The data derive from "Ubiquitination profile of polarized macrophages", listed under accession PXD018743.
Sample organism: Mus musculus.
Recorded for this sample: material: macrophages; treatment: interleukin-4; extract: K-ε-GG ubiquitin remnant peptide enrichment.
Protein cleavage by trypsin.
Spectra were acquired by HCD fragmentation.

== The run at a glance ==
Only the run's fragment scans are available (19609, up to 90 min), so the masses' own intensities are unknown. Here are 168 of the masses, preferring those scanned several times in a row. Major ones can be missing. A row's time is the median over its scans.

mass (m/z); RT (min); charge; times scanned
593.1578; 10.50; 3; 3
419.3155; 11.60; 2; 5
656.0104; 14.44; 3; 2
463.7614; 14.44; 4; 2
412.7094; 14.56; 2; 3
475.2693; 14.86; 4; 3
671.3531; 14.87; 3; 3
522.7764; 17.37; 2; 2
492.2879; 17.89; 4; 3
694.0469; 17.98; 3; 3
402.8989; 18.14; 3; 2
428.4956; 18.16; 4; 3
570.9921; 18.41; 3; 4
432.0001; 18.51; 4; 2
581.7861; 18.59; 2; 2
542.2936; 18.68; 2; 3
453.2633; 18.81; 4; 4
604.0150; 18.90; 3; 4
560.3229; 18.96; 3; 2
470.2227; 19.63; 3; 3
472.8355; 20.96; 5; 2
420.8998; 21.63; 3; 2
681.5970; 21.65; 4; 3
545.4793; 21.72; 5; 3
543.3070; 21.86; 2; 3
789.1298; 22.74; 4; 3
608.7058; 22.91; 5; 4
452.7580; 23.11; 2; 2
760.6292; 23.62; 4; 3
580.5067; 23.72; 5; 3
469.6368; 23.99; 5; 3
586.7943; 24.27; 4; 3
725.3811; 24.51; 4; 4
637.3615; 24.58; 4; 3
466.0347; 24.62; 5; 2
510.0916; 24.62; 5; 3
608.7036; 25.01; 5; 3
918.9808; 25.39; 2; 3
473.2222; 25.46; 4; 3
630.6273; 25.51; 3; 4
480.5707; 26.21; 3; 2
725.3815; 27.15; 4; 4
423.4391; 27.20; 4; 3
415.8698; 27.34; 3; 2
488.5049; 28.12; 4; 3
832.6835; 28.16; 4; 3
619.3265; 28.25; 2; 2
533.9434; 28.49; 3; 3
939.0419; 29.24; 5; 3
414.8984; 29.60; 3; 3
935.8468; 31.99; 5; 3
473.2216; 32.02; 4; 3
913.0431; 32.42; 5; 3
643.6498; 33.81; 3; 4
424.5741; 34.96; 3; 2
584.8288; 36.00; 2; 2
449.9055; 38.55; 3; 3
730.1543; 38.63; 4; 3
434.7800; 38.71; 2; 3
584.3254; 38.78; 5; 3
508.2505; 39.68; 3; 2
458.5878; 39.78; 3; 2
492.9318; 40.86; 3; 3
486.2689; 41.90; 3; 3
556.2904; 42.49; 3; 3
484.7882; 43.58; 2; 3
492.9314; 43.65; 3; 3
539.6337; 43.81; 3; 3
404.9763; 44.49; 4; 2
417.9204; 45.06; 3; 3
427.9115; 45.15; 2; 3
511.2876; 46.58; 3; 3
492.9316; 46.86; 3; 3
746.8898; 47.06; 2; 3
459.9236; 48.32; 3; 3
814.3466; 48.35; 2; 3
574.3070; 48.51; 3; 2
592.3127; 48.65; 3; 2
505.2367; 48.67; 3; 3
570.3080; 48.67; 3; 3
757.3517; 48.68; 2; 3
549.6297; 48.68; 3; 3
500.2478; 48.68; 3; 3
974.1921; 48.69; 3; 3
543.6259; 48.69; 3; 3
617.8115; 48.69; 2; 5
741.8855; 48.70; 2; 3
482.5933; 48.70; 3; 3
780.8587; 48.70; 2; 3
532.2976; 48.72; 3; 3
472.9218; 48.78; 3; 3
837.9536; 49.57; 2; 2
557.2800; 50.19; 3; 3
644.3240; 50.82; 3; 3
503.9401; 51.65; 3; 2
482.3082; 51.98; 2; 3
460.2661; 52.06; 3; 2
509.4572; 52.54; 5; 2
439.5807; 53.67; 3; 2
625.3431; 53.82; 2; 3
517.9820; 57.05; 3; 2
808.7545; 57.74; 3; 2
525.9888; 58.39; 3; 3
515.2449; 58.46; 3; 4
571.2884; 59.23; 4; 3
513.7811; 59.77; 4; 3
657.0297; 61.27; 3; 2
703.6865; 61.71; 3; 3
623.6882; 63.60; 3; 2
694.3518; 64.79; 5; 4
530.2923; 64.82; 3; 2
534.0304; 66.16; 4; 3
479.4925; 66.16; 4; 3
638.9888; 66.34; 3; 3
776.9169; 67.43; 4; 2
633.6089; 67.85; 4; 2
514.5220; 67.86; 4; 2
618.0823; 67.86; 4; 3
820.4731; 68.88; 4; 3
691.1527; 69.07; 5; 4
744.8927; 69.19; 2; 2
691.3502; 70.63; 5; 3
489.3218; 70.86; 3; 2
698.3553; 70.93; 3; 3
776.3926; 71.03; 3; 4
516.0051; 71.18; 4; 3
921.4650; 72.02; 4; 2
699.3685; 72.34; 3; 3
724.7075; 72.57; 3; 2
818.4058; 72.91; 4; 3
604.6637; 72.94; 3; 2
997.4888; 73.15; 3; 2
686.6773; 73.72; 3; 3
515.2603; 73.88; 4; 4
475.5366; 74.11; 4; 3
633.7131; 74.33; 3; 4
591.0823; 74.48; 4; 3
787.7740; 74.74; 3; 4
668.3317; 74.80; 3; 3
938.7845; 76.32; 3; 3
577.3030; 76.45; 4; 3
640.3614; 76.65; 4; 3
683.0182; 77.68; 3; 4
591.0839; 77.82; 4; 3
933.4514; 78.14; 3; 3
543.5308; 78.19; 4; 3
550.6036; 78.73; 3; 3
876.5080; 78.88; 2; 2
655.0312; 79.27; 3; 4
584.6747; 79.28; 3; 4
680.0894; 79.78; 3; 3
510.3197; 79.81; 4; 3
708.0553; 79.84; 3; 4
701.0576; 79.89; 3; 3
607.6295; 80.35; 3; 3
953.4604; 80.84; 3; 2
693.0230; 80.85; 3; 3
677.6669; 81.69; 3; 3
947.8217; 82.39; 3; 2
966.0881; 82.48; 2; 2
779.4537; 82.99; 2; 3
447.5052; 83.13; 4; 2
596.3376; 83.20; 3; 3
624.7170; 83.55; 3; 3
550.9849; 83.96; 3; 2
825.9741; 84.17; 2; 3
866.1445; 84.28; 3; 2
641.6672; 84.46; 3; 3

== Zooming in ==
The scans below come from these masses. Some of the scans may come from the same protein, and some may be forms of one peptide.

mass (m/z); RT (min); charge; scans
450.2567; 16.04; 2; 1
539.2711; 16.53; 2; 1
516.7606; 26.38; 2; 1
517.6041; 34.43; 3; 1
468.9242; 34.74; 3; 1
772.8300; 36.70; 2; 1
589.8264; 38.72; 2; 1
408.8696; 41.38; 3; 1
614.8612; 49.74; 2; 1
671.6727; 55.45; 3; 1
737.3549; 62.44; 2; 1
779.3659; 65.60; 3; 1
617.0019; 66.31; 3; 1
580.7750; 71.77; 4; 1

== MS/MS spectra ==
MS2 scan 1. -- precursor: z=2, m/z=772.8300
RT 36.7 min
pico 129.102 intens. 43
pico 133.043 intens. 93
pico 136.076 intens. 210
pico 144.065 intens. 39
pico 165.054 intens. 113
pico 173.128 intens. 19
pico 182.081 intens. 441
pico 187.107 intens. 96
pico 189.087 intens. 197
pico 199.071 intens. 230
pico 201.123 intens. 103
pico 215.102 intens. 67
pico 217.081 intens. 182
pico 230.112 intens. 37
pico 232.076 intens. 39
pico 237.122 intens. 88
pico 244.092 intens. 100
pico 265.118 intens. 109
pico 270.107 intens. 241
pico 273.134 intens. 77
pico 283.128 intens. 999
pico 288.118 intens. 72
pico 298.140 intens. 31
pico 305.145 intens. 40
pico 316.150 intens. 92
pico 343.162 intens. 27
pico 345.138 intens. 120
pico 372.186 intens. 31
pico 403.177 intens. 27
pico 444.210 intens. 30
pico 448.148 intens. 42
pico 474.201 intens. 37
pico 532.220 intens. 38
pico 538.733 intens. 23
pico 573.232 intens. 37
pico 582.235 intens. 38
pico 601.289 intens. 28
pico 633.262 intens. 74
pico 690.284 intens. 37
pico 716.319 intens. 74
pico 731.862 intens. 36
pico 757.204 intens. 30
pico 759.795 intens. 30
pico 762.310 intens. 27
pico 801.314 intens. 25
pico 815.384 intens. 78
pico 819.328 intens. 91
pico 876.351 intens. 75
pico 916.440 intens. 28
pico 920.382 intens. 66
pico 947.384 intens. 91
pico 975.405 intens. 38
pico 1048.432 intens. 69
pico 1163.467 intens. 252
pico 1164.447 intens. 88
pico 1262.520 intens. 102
Top hit: DTAC[Carbamidomethyl]K[GG]ETQDVTY
Certainty: high
From: Leukocyte immunoglobulin-like receptor subfamily B member 4A (Lilrb4a, Q64281)
Assignments: immonium C(cam) = 133.043; immonium Y = 136.076; int(VT-CO) = 173.128; y1 = 182.081; int(DV-CO) = 187.107; a2 = 189.087; b2-H2O = 199.071; int(VT) = 201.123; int(DV) = 215.102; b2 = 217.081; int(TQ) = 230.112; int(AC[Carbamidomethyl]) = 232.076; int(QD) = 244.092; y2-H2O = 265.118; b3-H2O = 270.107; y2 = 283.128; b3 = 288.118; int(DVT-H2O) = 298.140; int(DVT) = 316.150; int(QDV) = 343.162; int(TQD) = 345.138; int(K[GG]E) = 372.186; int(C[Carbamidomethyl]K[GG]) = 403.177; int(TQDV) = 444.210; b4 = 448.148; int(C[Carbamidomethyl]K[GG]E) = 532.220; b9-H2O(2+) = 573.232; b9(2+) = 582.235; int(K[GG]ETQ) = 601.289; int(C[Carbamidomethyl]K[GG]ET) = 633.262; b5 = 690.284; b6-H2O = 801.314; b6 = 819.328; b7 = 920.382; b8 = 1048.432; b9 = 1163.467; b10 = 1262.520

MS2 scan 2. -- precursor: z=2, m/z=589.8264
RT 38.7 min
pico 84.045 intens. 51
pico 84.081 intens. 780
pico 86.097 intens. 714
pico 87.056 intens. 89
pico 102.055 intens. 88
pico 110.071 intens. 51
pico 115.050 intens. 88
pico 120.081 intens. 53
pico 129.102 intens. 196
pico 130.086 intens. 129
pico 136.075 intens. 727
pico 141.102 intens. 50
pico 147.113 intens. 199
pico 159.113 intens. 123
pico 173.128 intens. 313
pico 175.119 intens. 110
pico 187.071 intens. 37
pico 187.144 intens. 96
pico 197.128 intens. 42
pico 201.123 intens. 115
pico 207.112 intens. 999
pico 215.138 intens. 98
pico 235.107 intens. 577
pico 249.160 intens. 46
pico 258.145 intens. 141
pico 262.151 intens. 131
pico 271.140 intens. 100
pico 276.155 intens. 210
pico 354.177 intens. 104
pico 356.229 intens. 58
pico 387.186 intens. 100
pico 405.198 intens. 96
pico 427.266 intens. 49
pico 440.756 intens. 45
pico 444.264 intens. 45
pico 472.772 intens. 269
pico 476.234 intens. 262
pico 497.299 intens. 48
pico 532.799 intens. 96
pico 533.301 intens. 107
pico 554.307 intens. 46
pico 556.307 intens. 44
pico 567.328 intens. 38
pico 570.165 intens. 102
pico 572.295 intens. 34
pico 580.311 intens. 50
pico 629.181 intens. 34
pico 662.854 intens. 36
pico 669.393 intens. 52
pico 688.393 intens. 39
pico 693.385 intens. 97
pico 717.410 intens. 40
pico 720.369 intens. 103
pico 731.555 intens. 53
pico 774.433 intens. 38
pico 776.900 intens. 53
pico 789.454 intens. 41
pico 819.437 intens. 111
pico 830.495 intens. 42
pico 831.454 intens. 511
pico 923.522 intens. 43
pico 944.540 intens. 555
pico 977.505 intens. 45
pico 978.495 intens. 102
Top hit: AYLK[GG]LAEEK
Certainty: high
From: Eukaryotic translation initiation factor 3 subunit A (Eif3a, P23116)
Assignments: immonium E-H2O = 84.045; immonium K-NH3 = 84.081; immonium L/I = 86.097; immonium E = 102.055; y1-H2O = 129.102; y1-NH3 = 130.086; immonium Y = 136.075; y1 = 147.113; a2 = 207.112; b2 = 235.107; y2-H2O = 258.145; y2 = 276.155; int(LK[GG]) = 356.229; y3-H2O = 387.186; y3 = 405.198; int(K[GG]LA) = 427.266; y7(2+) = 472.772; y4 = 476.234; y8(2+) = 554.307; int(K[GG]LAE) = 556.307; y5-NH3 = 572.295; y6 = 831.454; y7 = 944.540

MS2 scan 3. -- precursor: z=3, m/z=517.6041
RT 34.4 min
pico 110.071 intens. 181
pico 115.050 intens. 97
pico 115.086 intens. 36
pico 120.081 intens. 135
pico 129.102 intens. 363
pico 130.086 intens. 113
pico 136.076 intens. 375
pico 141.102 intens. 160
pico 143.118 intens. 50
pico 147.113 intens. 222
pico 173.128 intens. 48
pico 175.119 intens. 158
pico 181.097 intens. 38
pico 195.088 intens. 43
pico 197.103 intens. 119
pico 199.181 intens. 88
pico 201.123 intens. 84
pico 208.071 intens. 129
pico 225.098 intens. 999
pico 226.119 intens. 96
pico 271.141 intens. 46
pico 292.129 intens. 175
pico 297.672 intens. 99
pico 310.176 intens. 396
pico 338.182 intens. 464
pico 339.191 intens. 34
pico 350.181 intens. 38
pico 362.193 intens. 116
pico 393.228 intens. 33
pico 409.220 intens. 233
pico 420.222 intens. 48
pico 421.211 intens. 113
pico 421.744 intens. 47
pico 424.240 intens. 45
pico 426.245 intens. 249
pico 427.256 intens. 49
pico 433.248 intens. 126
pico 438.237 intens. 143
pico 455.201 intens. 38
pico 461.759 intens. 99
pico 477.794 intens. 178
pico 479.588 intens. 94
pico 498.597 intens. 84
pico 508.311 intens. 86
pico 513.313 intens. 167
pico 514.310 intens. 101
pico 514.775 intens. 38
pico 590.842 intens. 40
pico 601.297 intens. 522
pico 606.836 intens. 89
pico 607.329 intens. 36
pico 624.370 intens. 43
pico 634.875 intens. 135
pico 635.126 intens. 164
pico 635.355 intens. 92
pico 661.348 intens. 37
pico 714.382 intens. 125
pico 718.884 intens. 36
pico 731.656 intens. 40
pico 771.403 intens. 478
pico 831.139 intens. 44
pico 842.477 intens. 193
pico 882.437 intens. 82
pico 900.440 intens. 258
Top hit: SHLAK[GG]EGLYQYK
Certainty: high
From: Eukaryotic translation initiation factor 3 subunit A (Eif3a, P23116)
Assignments: immonium H = 110.071; y1-H2O = 129.102; y1-NH3 = 130.086; immonium Y = 136.076; y1 = 147.113; a2 = 197.103; b2 = 225.098; int(YQ) = 292.129; y2 = 310.176; b3 = 338.182; b4 = 409.220; y3-H2O = 420.222; y3-NH3 = 421.211; y3 = 438.237; y4 = 601.297; y5 = 714.382; y6 = 771.403; y7-H2O = 882.437; y7 = 900.440

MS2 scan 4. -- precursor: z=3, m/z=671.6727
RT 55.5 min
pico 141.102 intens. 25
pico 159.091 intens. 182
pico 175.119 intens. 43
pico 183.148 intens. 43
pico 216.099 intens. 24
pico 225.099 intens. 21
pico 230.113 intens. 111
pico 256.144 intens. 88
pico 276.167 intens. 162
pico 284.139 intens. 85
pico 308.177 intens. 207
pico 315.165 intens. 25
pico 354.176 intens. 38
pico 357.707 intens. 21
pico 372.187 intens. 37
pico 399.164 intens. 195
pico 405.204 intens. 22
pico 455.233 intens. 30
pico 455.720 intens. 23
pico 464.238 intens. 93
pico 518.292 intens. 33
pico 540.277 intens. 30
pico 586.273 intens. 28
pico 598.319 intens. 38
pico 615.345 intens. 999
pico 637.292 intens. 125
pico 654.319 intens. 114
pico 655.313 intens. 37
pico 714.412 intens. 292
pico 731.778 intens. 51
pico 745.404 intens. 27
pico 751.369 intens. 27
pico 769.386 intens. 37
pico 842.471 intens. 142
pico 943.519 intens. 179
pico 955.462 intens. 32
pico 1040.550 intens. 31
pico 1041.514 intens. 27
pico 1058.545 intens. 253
Top hit: EK[GG]SVNPWDTQVPLETR
Certainty: high
From: Leukocyte immunoglobulin-like receptor subfamily B member 4A (Lilrb4a, Q64281)
Assignments: immonium W = 159.091; y1 = 175.119; b3(2+) = 230.113; int(PW-CO) = 256.144; y2 = 276.167; int(PW) = 284.139; y5(2+) = 308.177; b2-H2O = 354.176; y6(2+) = 357.707; b2 = 372.187; int(PWD) = 399.164; y3 = 405.204; y4 = 518.292; b4-H2O = 540.277; b9(2+) = 586.273; y5-NH3 = 598.319; y5 = 615.345; b5-H2O = 654.319; y6 = 714.412; b6-H2O = 751.369; b6 = 769.386; y7 = 842.471; y8 = 943.519; b7 = 955.462; y9-NH3 = 1041.514; y9 = 1058.545

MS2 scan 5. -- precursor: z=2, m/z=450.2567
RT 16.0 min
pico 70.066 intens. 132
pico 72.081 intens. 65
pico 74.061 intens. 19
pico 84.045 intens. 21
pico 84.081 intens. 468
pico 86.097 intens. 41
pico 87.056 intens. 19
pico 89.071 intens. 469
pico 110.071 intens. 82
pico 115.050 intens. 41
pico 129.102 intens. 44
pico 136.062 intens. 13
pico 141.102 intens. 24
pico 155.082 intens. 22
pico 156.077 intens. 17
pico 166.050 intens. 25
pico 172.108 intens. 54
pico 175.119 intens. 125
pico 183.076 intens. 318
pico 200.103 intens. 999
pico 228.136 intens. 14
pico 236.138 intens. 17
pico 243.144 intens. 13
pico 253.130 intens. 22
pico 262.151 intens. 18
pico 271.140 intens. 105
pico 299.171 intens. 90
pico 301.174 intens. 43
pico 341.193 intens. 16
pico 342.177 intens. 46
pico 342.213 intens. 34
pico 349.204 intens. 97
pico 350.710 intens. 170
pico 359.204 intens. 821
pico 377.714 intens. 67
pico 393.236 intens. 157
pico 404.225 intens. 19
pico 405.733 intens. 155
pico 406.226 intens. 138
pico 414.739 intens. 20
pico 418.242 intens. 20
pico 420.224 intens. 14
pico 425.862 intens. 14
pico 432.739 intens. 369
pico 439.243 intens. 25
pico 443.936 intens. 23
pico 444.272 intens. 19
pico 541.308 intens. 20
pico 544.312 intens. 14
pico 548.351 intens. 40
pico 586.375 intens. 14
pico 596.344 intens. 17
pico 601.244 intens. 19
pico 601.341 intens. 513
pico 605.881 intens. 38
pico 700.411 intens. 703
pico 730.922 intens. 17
Top hit: AQVK[GG]PSR
Certainty: high
From: Leukocyte immunoglobulin-like receptor subfamily B member 4A (Lilrb4a, Q64281) (or a close relative)
Assignments: immonium P = 70.066; immonium V = 72.081; immonium Q-NH3 = 84.045; a2 = 172.108; y1 = 175.119; b2-NH3 = 183.076; b2 = 200.103; int(QV) = 228.136; y2 = 262.151; b3 = 299.171; y4(2+) = 301.174; y3-H2O = 341.193; y3-NH3 = 342.177; int(VK[GG]) = 342.213; y5(2+) = 350.710; y3 = 359.204; y6-H2O(2+) = 405.733; y6-NH3(2+) = 406.226; y6(2+) = 414.739; b4 = 541.308; y4 = 601.341; y5 = 700.411

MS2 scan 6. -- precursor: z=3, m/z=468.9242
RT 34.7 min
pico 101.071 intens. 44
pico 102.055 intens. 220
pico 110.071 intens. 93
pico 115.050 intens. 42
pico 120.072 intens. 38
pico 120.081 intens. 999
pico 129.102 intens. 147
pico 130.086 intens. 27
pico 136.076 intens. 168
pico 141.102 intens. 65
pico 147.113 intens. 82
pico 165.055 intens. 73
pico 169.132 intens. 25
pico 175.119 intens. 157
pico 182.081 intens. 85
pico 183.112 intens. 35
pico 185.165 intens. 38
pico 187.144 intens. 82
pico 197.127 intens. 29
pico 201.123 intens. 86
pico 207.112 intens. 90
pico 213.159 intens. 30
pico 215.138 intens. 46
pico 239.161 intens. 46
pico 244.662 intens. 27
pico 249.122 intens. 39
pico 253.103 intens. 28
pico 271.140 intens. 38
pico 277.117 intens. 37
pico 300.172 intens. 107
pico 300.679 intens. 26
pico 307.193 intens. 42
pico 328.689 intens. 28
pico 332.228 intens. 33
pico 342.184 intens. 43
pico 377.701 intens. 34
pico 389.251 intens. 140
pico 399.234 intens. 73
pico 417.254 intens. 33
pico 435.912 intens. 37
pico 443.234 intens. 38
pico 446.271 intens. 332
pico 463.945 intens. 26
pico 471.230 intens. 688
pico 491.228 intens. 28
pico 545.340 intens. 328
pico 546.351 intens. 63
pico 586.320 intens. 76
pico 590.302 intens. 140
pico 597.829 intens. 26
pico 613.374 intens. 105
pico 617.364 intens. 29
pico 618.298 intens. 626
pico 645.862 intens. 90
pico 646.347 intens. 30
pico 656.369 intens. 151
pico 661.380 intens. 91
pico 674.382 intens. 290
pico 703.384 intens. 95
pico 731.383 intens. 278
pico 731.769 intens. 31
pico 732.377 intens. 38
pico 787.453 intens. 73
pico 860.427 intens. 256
Top hit: RANEFLEVGK[GG]K
Certainty: high
From: Eukaryotic translation initiation factor 3 subunit A (Eif3a, P23116)
Assignments: immonium E = 102.055; immonium F = 120.081; y1-H2O = 129.102; y1-NH3 = 130.086; y1 = 147.113; int(EF-CO) = 249.122; int(EF) = 277.117; y5-H2O(2+) = 328.689; b3 = 342.184; y2 = 389.251; int(VGK[GG]) = 399.234; a4 = 443.234; y3 = 446.271; b4 = 471.230; y4 = 545.340; a5 = 590.302; b5 = 618.298; y5-H2O = 656.369; y5 = 674.382; a6 = 703.384; b6 = 731.383; b7 = 860.427

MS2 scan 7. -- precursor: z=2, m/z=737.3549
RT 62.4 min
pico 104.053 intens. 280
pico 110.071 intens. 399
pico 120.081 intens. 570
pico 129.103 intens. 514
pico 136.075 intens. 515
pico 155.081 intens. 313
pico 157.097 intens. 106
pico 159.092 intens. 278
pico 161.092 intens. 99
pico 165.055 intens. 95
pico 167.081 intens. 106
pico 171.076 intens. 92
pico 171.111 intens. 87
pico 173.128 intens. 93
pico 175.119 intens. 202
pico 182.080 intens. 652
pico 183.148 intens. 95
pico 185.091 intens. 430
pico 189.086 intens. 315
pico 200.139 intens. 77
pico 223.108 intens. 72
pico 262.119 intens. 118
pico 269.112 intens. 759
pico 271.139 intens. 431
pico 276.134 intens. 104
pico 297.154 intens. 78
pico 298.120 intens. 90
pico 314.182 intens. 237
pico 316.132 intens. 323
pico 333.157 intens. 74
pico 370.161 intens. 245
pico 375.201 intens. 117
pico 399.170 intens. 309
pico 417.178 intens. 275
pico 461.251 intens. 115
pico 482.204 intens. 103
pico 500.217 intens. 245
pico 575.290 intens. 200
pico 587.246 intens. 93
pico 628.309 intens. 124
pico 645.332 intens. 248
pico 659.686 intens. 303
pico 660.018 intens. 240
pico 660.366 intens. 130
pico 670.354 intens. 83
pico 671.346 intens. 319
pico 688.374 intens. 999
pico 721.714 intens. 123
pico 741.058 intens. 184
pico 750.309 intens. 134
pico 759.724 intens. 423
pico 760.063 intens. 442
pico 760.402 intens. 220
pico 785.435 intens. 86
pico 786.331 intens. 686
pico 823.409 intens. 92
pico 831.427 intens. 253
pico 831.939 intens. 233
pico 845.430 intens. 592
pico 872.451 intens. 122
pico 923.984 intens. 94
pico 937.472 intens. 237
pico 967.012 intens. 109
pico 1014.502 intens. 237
Top hit: AK[GG]FNIPSMTTSY
Certainty: high
From: Leukocyte immunoglobulin-like receptor subfamily B member 4A (Lilrb4a, Q64281)
Assignments: immonium M = 104.053; immonium F = 120.081; immonium Y = 136.075; y1 = 182.080; y2 = 269.112; b2-NH3 = 297.154; int(PSM-H2O) = 298.120; b2 = 314.182; int(PSM) = 316.132; y3 = 370.161; int(FNI) = 375.201; int(PSMT) = 417.178; b3 = 461.251; b4 = 575.290; b5-H2O = 670.354; b5-NH3 = 671.346; b5 = 688.374; b6 = 785.435; y7 = 786.331; b7 = 872.451

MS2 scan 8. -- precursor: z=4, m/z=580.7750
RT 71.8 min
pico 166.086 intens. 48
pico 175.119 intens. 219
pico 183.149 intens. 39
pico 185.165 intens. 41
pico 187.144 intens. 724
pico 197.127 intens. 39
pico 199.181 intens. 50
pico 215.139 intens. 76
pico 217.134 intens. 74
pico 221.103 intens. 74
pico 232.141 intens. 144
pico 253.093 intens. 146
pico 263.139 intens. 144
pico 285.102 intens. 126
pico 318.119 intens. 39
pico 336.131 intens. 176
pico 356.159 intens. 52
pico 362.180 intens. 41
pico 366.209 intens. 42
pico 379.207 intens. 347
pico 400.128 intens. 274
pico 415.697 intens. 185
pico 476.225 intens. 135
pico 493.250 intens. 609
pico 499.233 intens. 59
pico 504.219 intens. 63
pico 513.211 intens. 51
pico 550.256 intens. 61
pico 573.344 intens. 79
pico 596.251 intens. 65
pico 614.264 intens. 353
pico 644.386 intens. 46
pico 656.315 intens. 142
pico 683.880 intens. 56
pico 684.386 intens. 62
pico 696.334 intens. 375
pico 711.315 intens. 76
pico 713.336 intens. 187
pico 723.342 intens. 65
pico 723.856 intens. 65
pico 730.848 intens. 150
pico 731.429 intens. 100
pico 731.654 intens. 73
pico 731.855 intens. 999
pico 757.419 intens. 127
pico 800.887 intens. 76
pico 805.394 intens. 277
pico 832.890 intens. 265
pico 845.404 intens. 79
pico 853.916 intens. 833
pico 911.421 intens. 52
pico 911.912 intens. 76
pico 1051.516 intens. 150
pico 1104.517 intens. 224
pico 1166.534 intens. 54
Top hit: TIM[Oxidation]HDPFAMRPFFGYNFGR
Certainty: high
From: Phosphoenolpyruvate carboxykinase [GTP], mitochondrial (Pck2, Q8BH04)
Assignments: y1 = 175.119; a2 = 187.144; b2-H2O = 197.127; b2 = 215.139; y2 = 232.141; int(HD) = 253.093; int(M[Oxidation]H) = 285.102; b6(2+) = 356.159; b3 = 362.180; y3 = 379.207; int(M[Oxidation]HD) = 400.128; y4-NH3 = 476.225; y4 = 493.250; b4 = 499.233; int(IM[Oxidation]HD) = 513.211; b5-H2O = 596.251; b5 = 614.264; y5 = 656.315; y11(2+) = 696.334; b6 = 711.315; y6 = 713.336; y12-NH3(2+) = 723.342; b12(2+) = 730.848; y12(2+) = 731.855; y13(2+) = 805.394; b14(2+) = 832.890; y14-NH3(2+) = 845.404; y14(2+) = 853.916; y15(2+) = 911.421; y9 = 1104.517

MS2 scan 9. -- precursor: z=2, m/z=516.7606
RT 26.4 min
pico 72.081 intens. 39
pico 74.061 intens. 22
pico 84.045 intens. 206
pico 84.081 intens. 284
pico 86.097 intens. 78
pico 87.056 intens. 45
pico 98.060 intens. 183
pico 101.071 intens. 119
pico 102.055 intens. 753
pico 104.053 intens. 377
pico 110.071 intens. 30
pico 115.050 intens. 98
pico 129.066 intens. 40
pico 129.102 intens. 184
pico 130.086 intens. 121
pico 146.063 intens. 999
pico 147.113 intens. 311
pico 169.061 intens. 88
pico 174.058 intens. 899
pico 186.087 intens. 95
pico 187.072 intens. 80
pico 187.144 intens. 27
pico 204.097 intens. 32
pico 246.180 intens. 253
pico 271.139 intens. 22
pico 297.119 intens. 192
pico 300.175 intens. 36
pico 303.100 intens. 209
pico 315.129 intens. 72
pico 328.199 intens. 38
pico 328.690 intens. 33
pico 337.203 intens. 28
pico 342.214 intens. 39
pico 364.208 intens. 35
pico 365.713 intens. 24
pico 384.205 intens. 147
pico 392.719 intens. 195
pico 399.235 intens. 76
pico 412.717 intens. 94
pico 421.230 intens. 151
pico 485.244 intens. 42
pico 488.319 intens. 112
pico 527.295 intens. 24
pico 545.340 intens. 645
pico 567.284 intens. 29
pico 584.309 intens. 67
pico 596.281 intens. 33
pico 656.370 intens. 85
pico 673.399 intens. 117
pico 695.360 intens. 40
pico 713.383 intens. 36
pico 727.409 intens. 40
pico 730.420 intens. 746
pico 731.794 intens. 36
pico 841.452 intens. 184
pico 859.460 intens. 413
Top hit: [Acetyl]-MEGQGK[GG]VK
Certainty: high
From: CAAX box 1 homolog A (Human) (Rtl8b, Q9D1F0)
Assignments: immonium V = 72.081; immonium E-H2O = 84.045; immonium K-NH3 = 84.081; immonium Q = 101.071; immonium E = 102.055; immonium M = 104.053; y1-H2O = 129.102; y1-NH3 = 130.086; a1 = 146.063; y1 = 147.113; int(EG-H2O) = 169.061; b1 = 174.058; int(GQ) = 186.087; int(EG) = 187.072; y2 = 246.180; int(EGQ-H2O) = 297.119; b2 = 303.100; int(EGQ) = 315.129; y5-NH3(2+) = 328.690; y5(2+) = 337.203; int(K[GG]V) = 342.214; y6(2+) = 365.713; int(GK[GG]V) = 399.235; y7-H2O(2+) = 421.230; int(GQGK[GG]) = 485.244; y3 = 488.319; int(QGK[GG]V) = 527.295; y4 = 545.340; y5-NH3 = 656.370; y5 = 673.399; y6 = 730.420; y7-H2O = 841.452; y7 = 859.460

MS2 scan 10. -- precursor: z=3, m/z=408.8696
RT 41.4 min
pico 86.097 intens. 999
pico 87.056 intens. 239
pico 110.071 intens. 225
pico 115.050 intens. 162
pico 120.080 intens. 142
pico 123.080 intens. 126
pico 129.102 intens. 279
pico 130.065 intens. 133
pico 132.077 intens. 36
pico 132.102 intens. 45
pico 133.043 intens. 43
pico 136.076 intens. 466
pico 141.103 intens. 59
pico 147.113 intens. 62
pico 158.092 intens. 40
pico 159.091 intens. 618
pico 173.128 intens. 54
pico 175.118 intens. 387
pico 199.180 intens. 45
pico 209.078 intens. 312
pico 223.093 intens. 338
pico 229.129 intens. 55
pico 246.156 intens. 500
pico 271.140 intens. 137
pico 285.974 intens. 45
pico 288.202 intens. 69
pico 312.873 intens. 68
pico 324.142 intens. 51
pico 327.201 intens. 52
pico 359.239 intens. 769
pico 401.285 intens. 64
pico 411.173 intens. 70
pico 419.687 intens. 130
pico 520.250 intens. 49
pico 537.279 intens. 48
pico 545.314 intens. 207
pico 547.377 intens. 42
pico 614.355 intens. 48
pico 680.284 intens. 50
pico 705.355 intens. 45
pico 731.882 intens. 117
Top hit: YK[GG]NC[Carbamidomethyl]WLAR
Certainty: high
From: Phosphoenolpyruvate carboxykinase [GTP], mitochondrial (Pck2, Q8BH04)
Assignments: immonium L/I = 86.097; immonium N = 87.056; immonium C(cam) = 133.043; immonium Y = 136.076; y1-NH3 = 158.092; immonium W = 159.091; y1 = 175.118; y2-NH3 = 229.129; y2 = 246.156; y3 = 359.239; b3 = 520.250; y4 = 545.314; b4 = 680.284; y5 = 705.355

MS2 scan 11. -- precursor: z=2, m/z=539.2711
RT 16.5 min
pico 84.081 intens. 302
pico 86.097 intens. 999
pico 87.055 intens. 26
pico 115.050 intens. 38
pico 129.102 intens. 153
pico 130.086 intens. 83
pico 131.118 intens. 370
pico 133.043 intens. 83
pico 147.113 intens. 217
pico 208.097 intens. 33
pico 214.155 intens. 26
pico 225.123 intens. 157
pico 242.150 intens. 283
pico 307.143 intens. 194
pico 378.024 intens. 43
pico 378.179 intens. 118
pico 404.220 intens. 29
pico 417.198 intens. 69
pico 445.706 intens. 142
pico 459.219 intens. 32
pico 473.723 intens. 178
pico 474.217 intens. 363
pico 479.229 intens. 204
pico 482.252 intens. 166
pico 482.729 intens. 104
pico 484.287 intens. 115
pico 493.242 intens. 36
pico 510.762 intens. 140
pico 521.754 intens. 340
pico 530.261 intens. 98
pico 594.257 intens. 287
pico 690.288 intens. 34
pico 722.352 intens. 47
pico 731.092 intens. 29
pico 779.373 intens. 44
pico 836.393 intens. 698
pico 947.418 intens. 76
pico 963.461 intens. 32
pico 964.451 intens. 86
Top hit: LQK[GG]DTAC[Carbamidomethyl]K
Certainty: high
From: Leukocyte immunoglobulin-like receptor subfamily B member 4A (Lilrb4a, Q64281)
Assignments: immonium K-NH3 = 84.081; immonium L/I = 86.097; y1-H2O = 129.102; y1-NH3 = 130.086; immonium C(cam) = 133.043; y1 = 147.113; a2 = 214.155; b2-NH3 = 225.123; b2 = 242.150; y2 = 307.143; y3 = 378.179; int(K[GG]DT) = 459.219; y7-H2O(2+) = 473.723; y7-NH3(2+) = 474.217; y4 = 479.229; y7(2+) = 482.729; b3 = 484.287; prec-H2O(2+) = 530.261; y5 = 594.257; y6 = 836.393; y7-NH3 = 947.418; y7 = 964.451

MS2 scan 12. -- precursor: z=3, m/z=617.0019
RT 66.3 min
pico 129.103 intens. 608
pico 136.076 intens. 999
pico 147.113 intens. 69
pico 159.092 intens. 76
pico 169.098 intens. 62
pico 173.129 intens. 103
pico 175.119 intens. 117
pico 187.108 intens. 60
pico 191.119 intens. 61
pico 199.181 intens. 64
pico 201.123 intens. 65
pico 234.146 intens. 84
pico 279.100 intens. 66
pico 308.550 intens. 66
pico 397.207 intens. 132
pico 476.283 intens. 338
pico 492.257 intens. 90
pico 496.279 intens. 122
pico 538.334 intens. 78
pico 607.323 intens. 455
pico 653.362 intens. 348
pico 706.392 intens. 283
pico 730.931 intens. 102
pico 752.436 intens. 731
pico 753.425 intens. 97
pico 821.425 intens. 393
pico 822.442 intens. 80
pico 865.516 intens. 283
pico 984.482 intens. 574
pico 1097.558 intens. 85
Top hit: KQPALDVLYDVMK[GG]SK
Certainty: high
From: Eukaryotic translation initiation factor 3 subunit A (Eif3a, P23116)
Assignments: y1-H2O = 129.103; immonium Y = 136.076; y1 = 147.113; b3-NH3(2+) = 169.098; y2 = 234.146; int(YD) = 279.100; int(PALD) = 397.207; y3 = 476.283; int(PALDV) = 496.279; b5 = 538.334; y4 = 607.323; b6 = 653.362; y5 = 706.392; b7 = 752.436; y6 = 821.425; b8 = 865.516; y7 = 984.482; y8 = 1097.558

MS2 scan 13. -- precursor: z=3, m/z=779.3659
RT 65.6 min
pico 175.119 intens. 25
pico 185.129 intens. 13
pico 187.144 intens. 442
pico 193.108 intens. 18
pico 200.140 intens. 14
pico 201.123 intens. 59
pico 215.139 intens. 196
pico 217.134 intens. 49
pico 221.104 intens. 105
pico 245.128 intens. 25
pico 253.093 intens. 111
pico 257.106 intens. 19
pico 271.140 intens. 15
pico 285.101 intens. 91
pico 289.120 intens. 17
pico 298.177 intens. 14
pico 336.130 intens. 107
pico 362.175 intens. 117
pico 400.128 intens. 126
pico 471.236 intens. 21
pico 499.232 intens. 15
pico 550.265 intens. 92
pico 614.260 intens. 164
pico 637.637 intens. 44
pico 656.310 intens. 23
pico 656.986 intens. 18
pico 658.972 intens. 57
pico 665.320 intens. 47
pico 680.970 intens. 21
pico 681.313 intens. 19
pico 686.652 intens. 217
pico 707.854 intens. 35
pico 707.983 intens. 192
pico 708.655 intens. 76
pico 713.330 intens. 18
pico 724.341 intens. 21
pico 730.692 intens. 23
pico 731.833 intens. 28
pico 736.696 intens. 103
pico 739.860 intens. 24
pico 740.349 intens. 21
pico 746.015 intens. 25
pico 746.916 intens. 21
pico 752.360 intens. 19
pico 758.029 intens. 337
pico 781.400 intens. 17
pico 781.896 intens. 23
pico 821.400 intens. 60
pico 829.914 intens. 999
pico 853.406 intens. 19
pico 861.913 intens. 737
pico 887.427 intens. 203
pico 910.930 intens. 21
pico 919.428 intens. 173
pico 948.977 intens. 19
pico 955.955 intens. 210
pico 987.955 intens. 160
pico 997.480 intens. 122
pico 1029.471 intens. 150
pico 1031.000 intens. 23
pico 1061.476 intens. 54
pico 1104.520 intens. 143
Against scan 8, the neutral mass is about 16.00 Da heavier. Shared peaks include scan 8's b2, b3, b4, b5, y1, y5, y6 and y9. Moved by the same mass, divided by the ion's charge: that scan's y12(2+) to 739.860, y14(2+) to 861.913, y15(2+) to 919.428.
Top hit: TIM[Oxidation]HDPFAM[Oxidation]RPFFGYNFGR
Certainty: high
From: Phosphoenolpyruvate carboxykinase [GTP], mitochondrial (Pck2, Q8BH04)
Assignments: y1 = 175.119; a2 = 187.144; b2 = 215.139; b3-CH4SO = 298.177; b3 = 362.175; int(M[Oxidation]HD) = 400.128; a4 = 471.236; b4 = 499.232; b5-CH4SO = 550.265; b5 = 614.260; y5 = 656.310; y16(3+) = 658.972; y12-CH4SO(2+) = 707.854; y17(3+) = 707.983; y6 = 713.330; y12(2+) = 739.860; prec-CH4SO(3+) = 758.029; y14-CH4SO(2+) = 829.914; y14-NH3(2+) = 853.406; y14(2+) = 861.913; y15-CH4SO(2+) = 887.427; y15(2+) = 919.428; y16-CH4SO(2+) = 955.955; y16(2+) = 987.955; y17-CH4SO(2+) = 1029.471; y17(2+) = 1061.476; y9 = 1104.520

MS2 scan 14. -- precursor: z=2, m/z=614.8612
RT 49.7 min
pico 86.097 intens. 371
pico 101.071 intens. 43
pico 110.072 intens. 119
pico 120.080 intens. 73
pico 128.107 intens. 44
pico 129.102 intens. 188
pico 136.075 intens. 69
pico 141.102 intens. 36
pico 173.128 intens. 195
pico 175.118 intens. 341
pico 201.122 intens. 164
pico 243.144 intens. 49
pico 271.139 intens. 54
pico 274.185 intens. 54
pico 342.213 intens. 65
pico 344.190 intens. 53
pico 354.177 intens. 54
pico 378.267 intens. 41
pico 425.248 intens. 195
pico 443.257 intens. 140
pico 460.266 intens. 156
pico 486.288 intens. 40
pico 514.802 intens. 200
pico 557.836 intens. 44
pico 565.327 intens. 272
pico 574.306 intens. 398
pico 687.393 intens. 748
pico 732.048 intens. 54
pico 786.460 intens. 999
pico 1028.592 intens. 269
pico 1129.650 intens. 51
Top hit: VTK[GG]VLNWVR
Certainty: high
From: Eukaryotic translation initiation factor 3 subunit A (Eif3a, P23116)
Assignments: immonium L/I = 86.097; a2 = 173.128; y1 = 175.118; b2 = 201.122; y2 = 274.185; int(K[GG]V) = 342.213; int(TK[GG]) = 344.190; b3-H2O = 425.248; b3 = 443.257; y3 = 460.266; y7(2+) = 514.802; y8(2+) = 565.327; y4 = 574.306; y5 = 687.393; y6 = 786.460; y7 = 1028.592; y8 = 1129.650

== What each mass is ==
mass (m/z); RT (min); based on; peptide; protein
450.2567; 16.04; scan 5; AQVK[GG]PSR; Lilrb4a (or a close relative)
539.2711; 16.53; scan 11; LQK[GG]DTAC[Carbamidomethyl]K; Lilrb4a
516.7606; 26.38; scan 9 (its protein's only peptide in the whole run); [Acetyl]-MEGQGK[GG]VK; Rtl8b (rests on one peptide)
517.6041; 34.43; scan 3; SHLAK[GG]EGLYQYK; Eif3a
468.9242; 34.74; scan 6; RANEFLEVGK[GG]K; Eif3a
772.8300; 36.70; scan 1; DTAC[Carbamidomethyl]K[GG]ETQDVTY; Lilrb4a
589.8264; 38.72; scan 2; AYLK[GG]LAEEK; Eif3a
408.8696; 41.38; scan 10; YK[GG]NC[Carbamidomethyl]WLAR; Pck2
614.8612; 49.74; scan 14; VTK[GG]VLNWVR; Eif3a
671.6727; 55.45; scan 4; EK[GG]SVNPWDTQVPLETR; Lilrb4a
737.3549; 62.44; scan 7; AK[GG]FNIPSMTTSY; Lilrb4a
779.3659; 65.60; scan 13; TIM[Oxidation]HDPFAM[Oxidation]RPFFGYNFGR; Pck2
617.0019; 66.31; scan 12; KQPALDVLYDVMK[GG]SK; Eif3a
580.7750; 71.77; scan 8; TIM[Oxidation]HDPFAMRPFFGYNFGR; Pck2

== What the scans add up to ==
- Scans 1, 4, 5, 7 and 11: 5 peptides of Leukocyte immunoglobulin-like receptor subfamily B member 4A (Lilrb4a, Q64281). These scans cover residues 63-78, 81-92 and 301-322 of its 335 residues. 1 of the peptides could also come from a close relative.
- Scans 2, 3, 6, 12 and 14: 5 peptides of Eukaryotic translation initiation factor 3 subunit A (Eif3a, P23116). These scans cover residues 14-38, 64-75, 92-100 and 407-415 of its 1344 residues.
- Scans 8, 10 and 13: 2 peptides of Phosphoenolpyruvate carboxykinase [GTP], mitochondrial (Pck2, Q8BH04). These scans cover residues 89-96 and 492-510 of its 640 residues.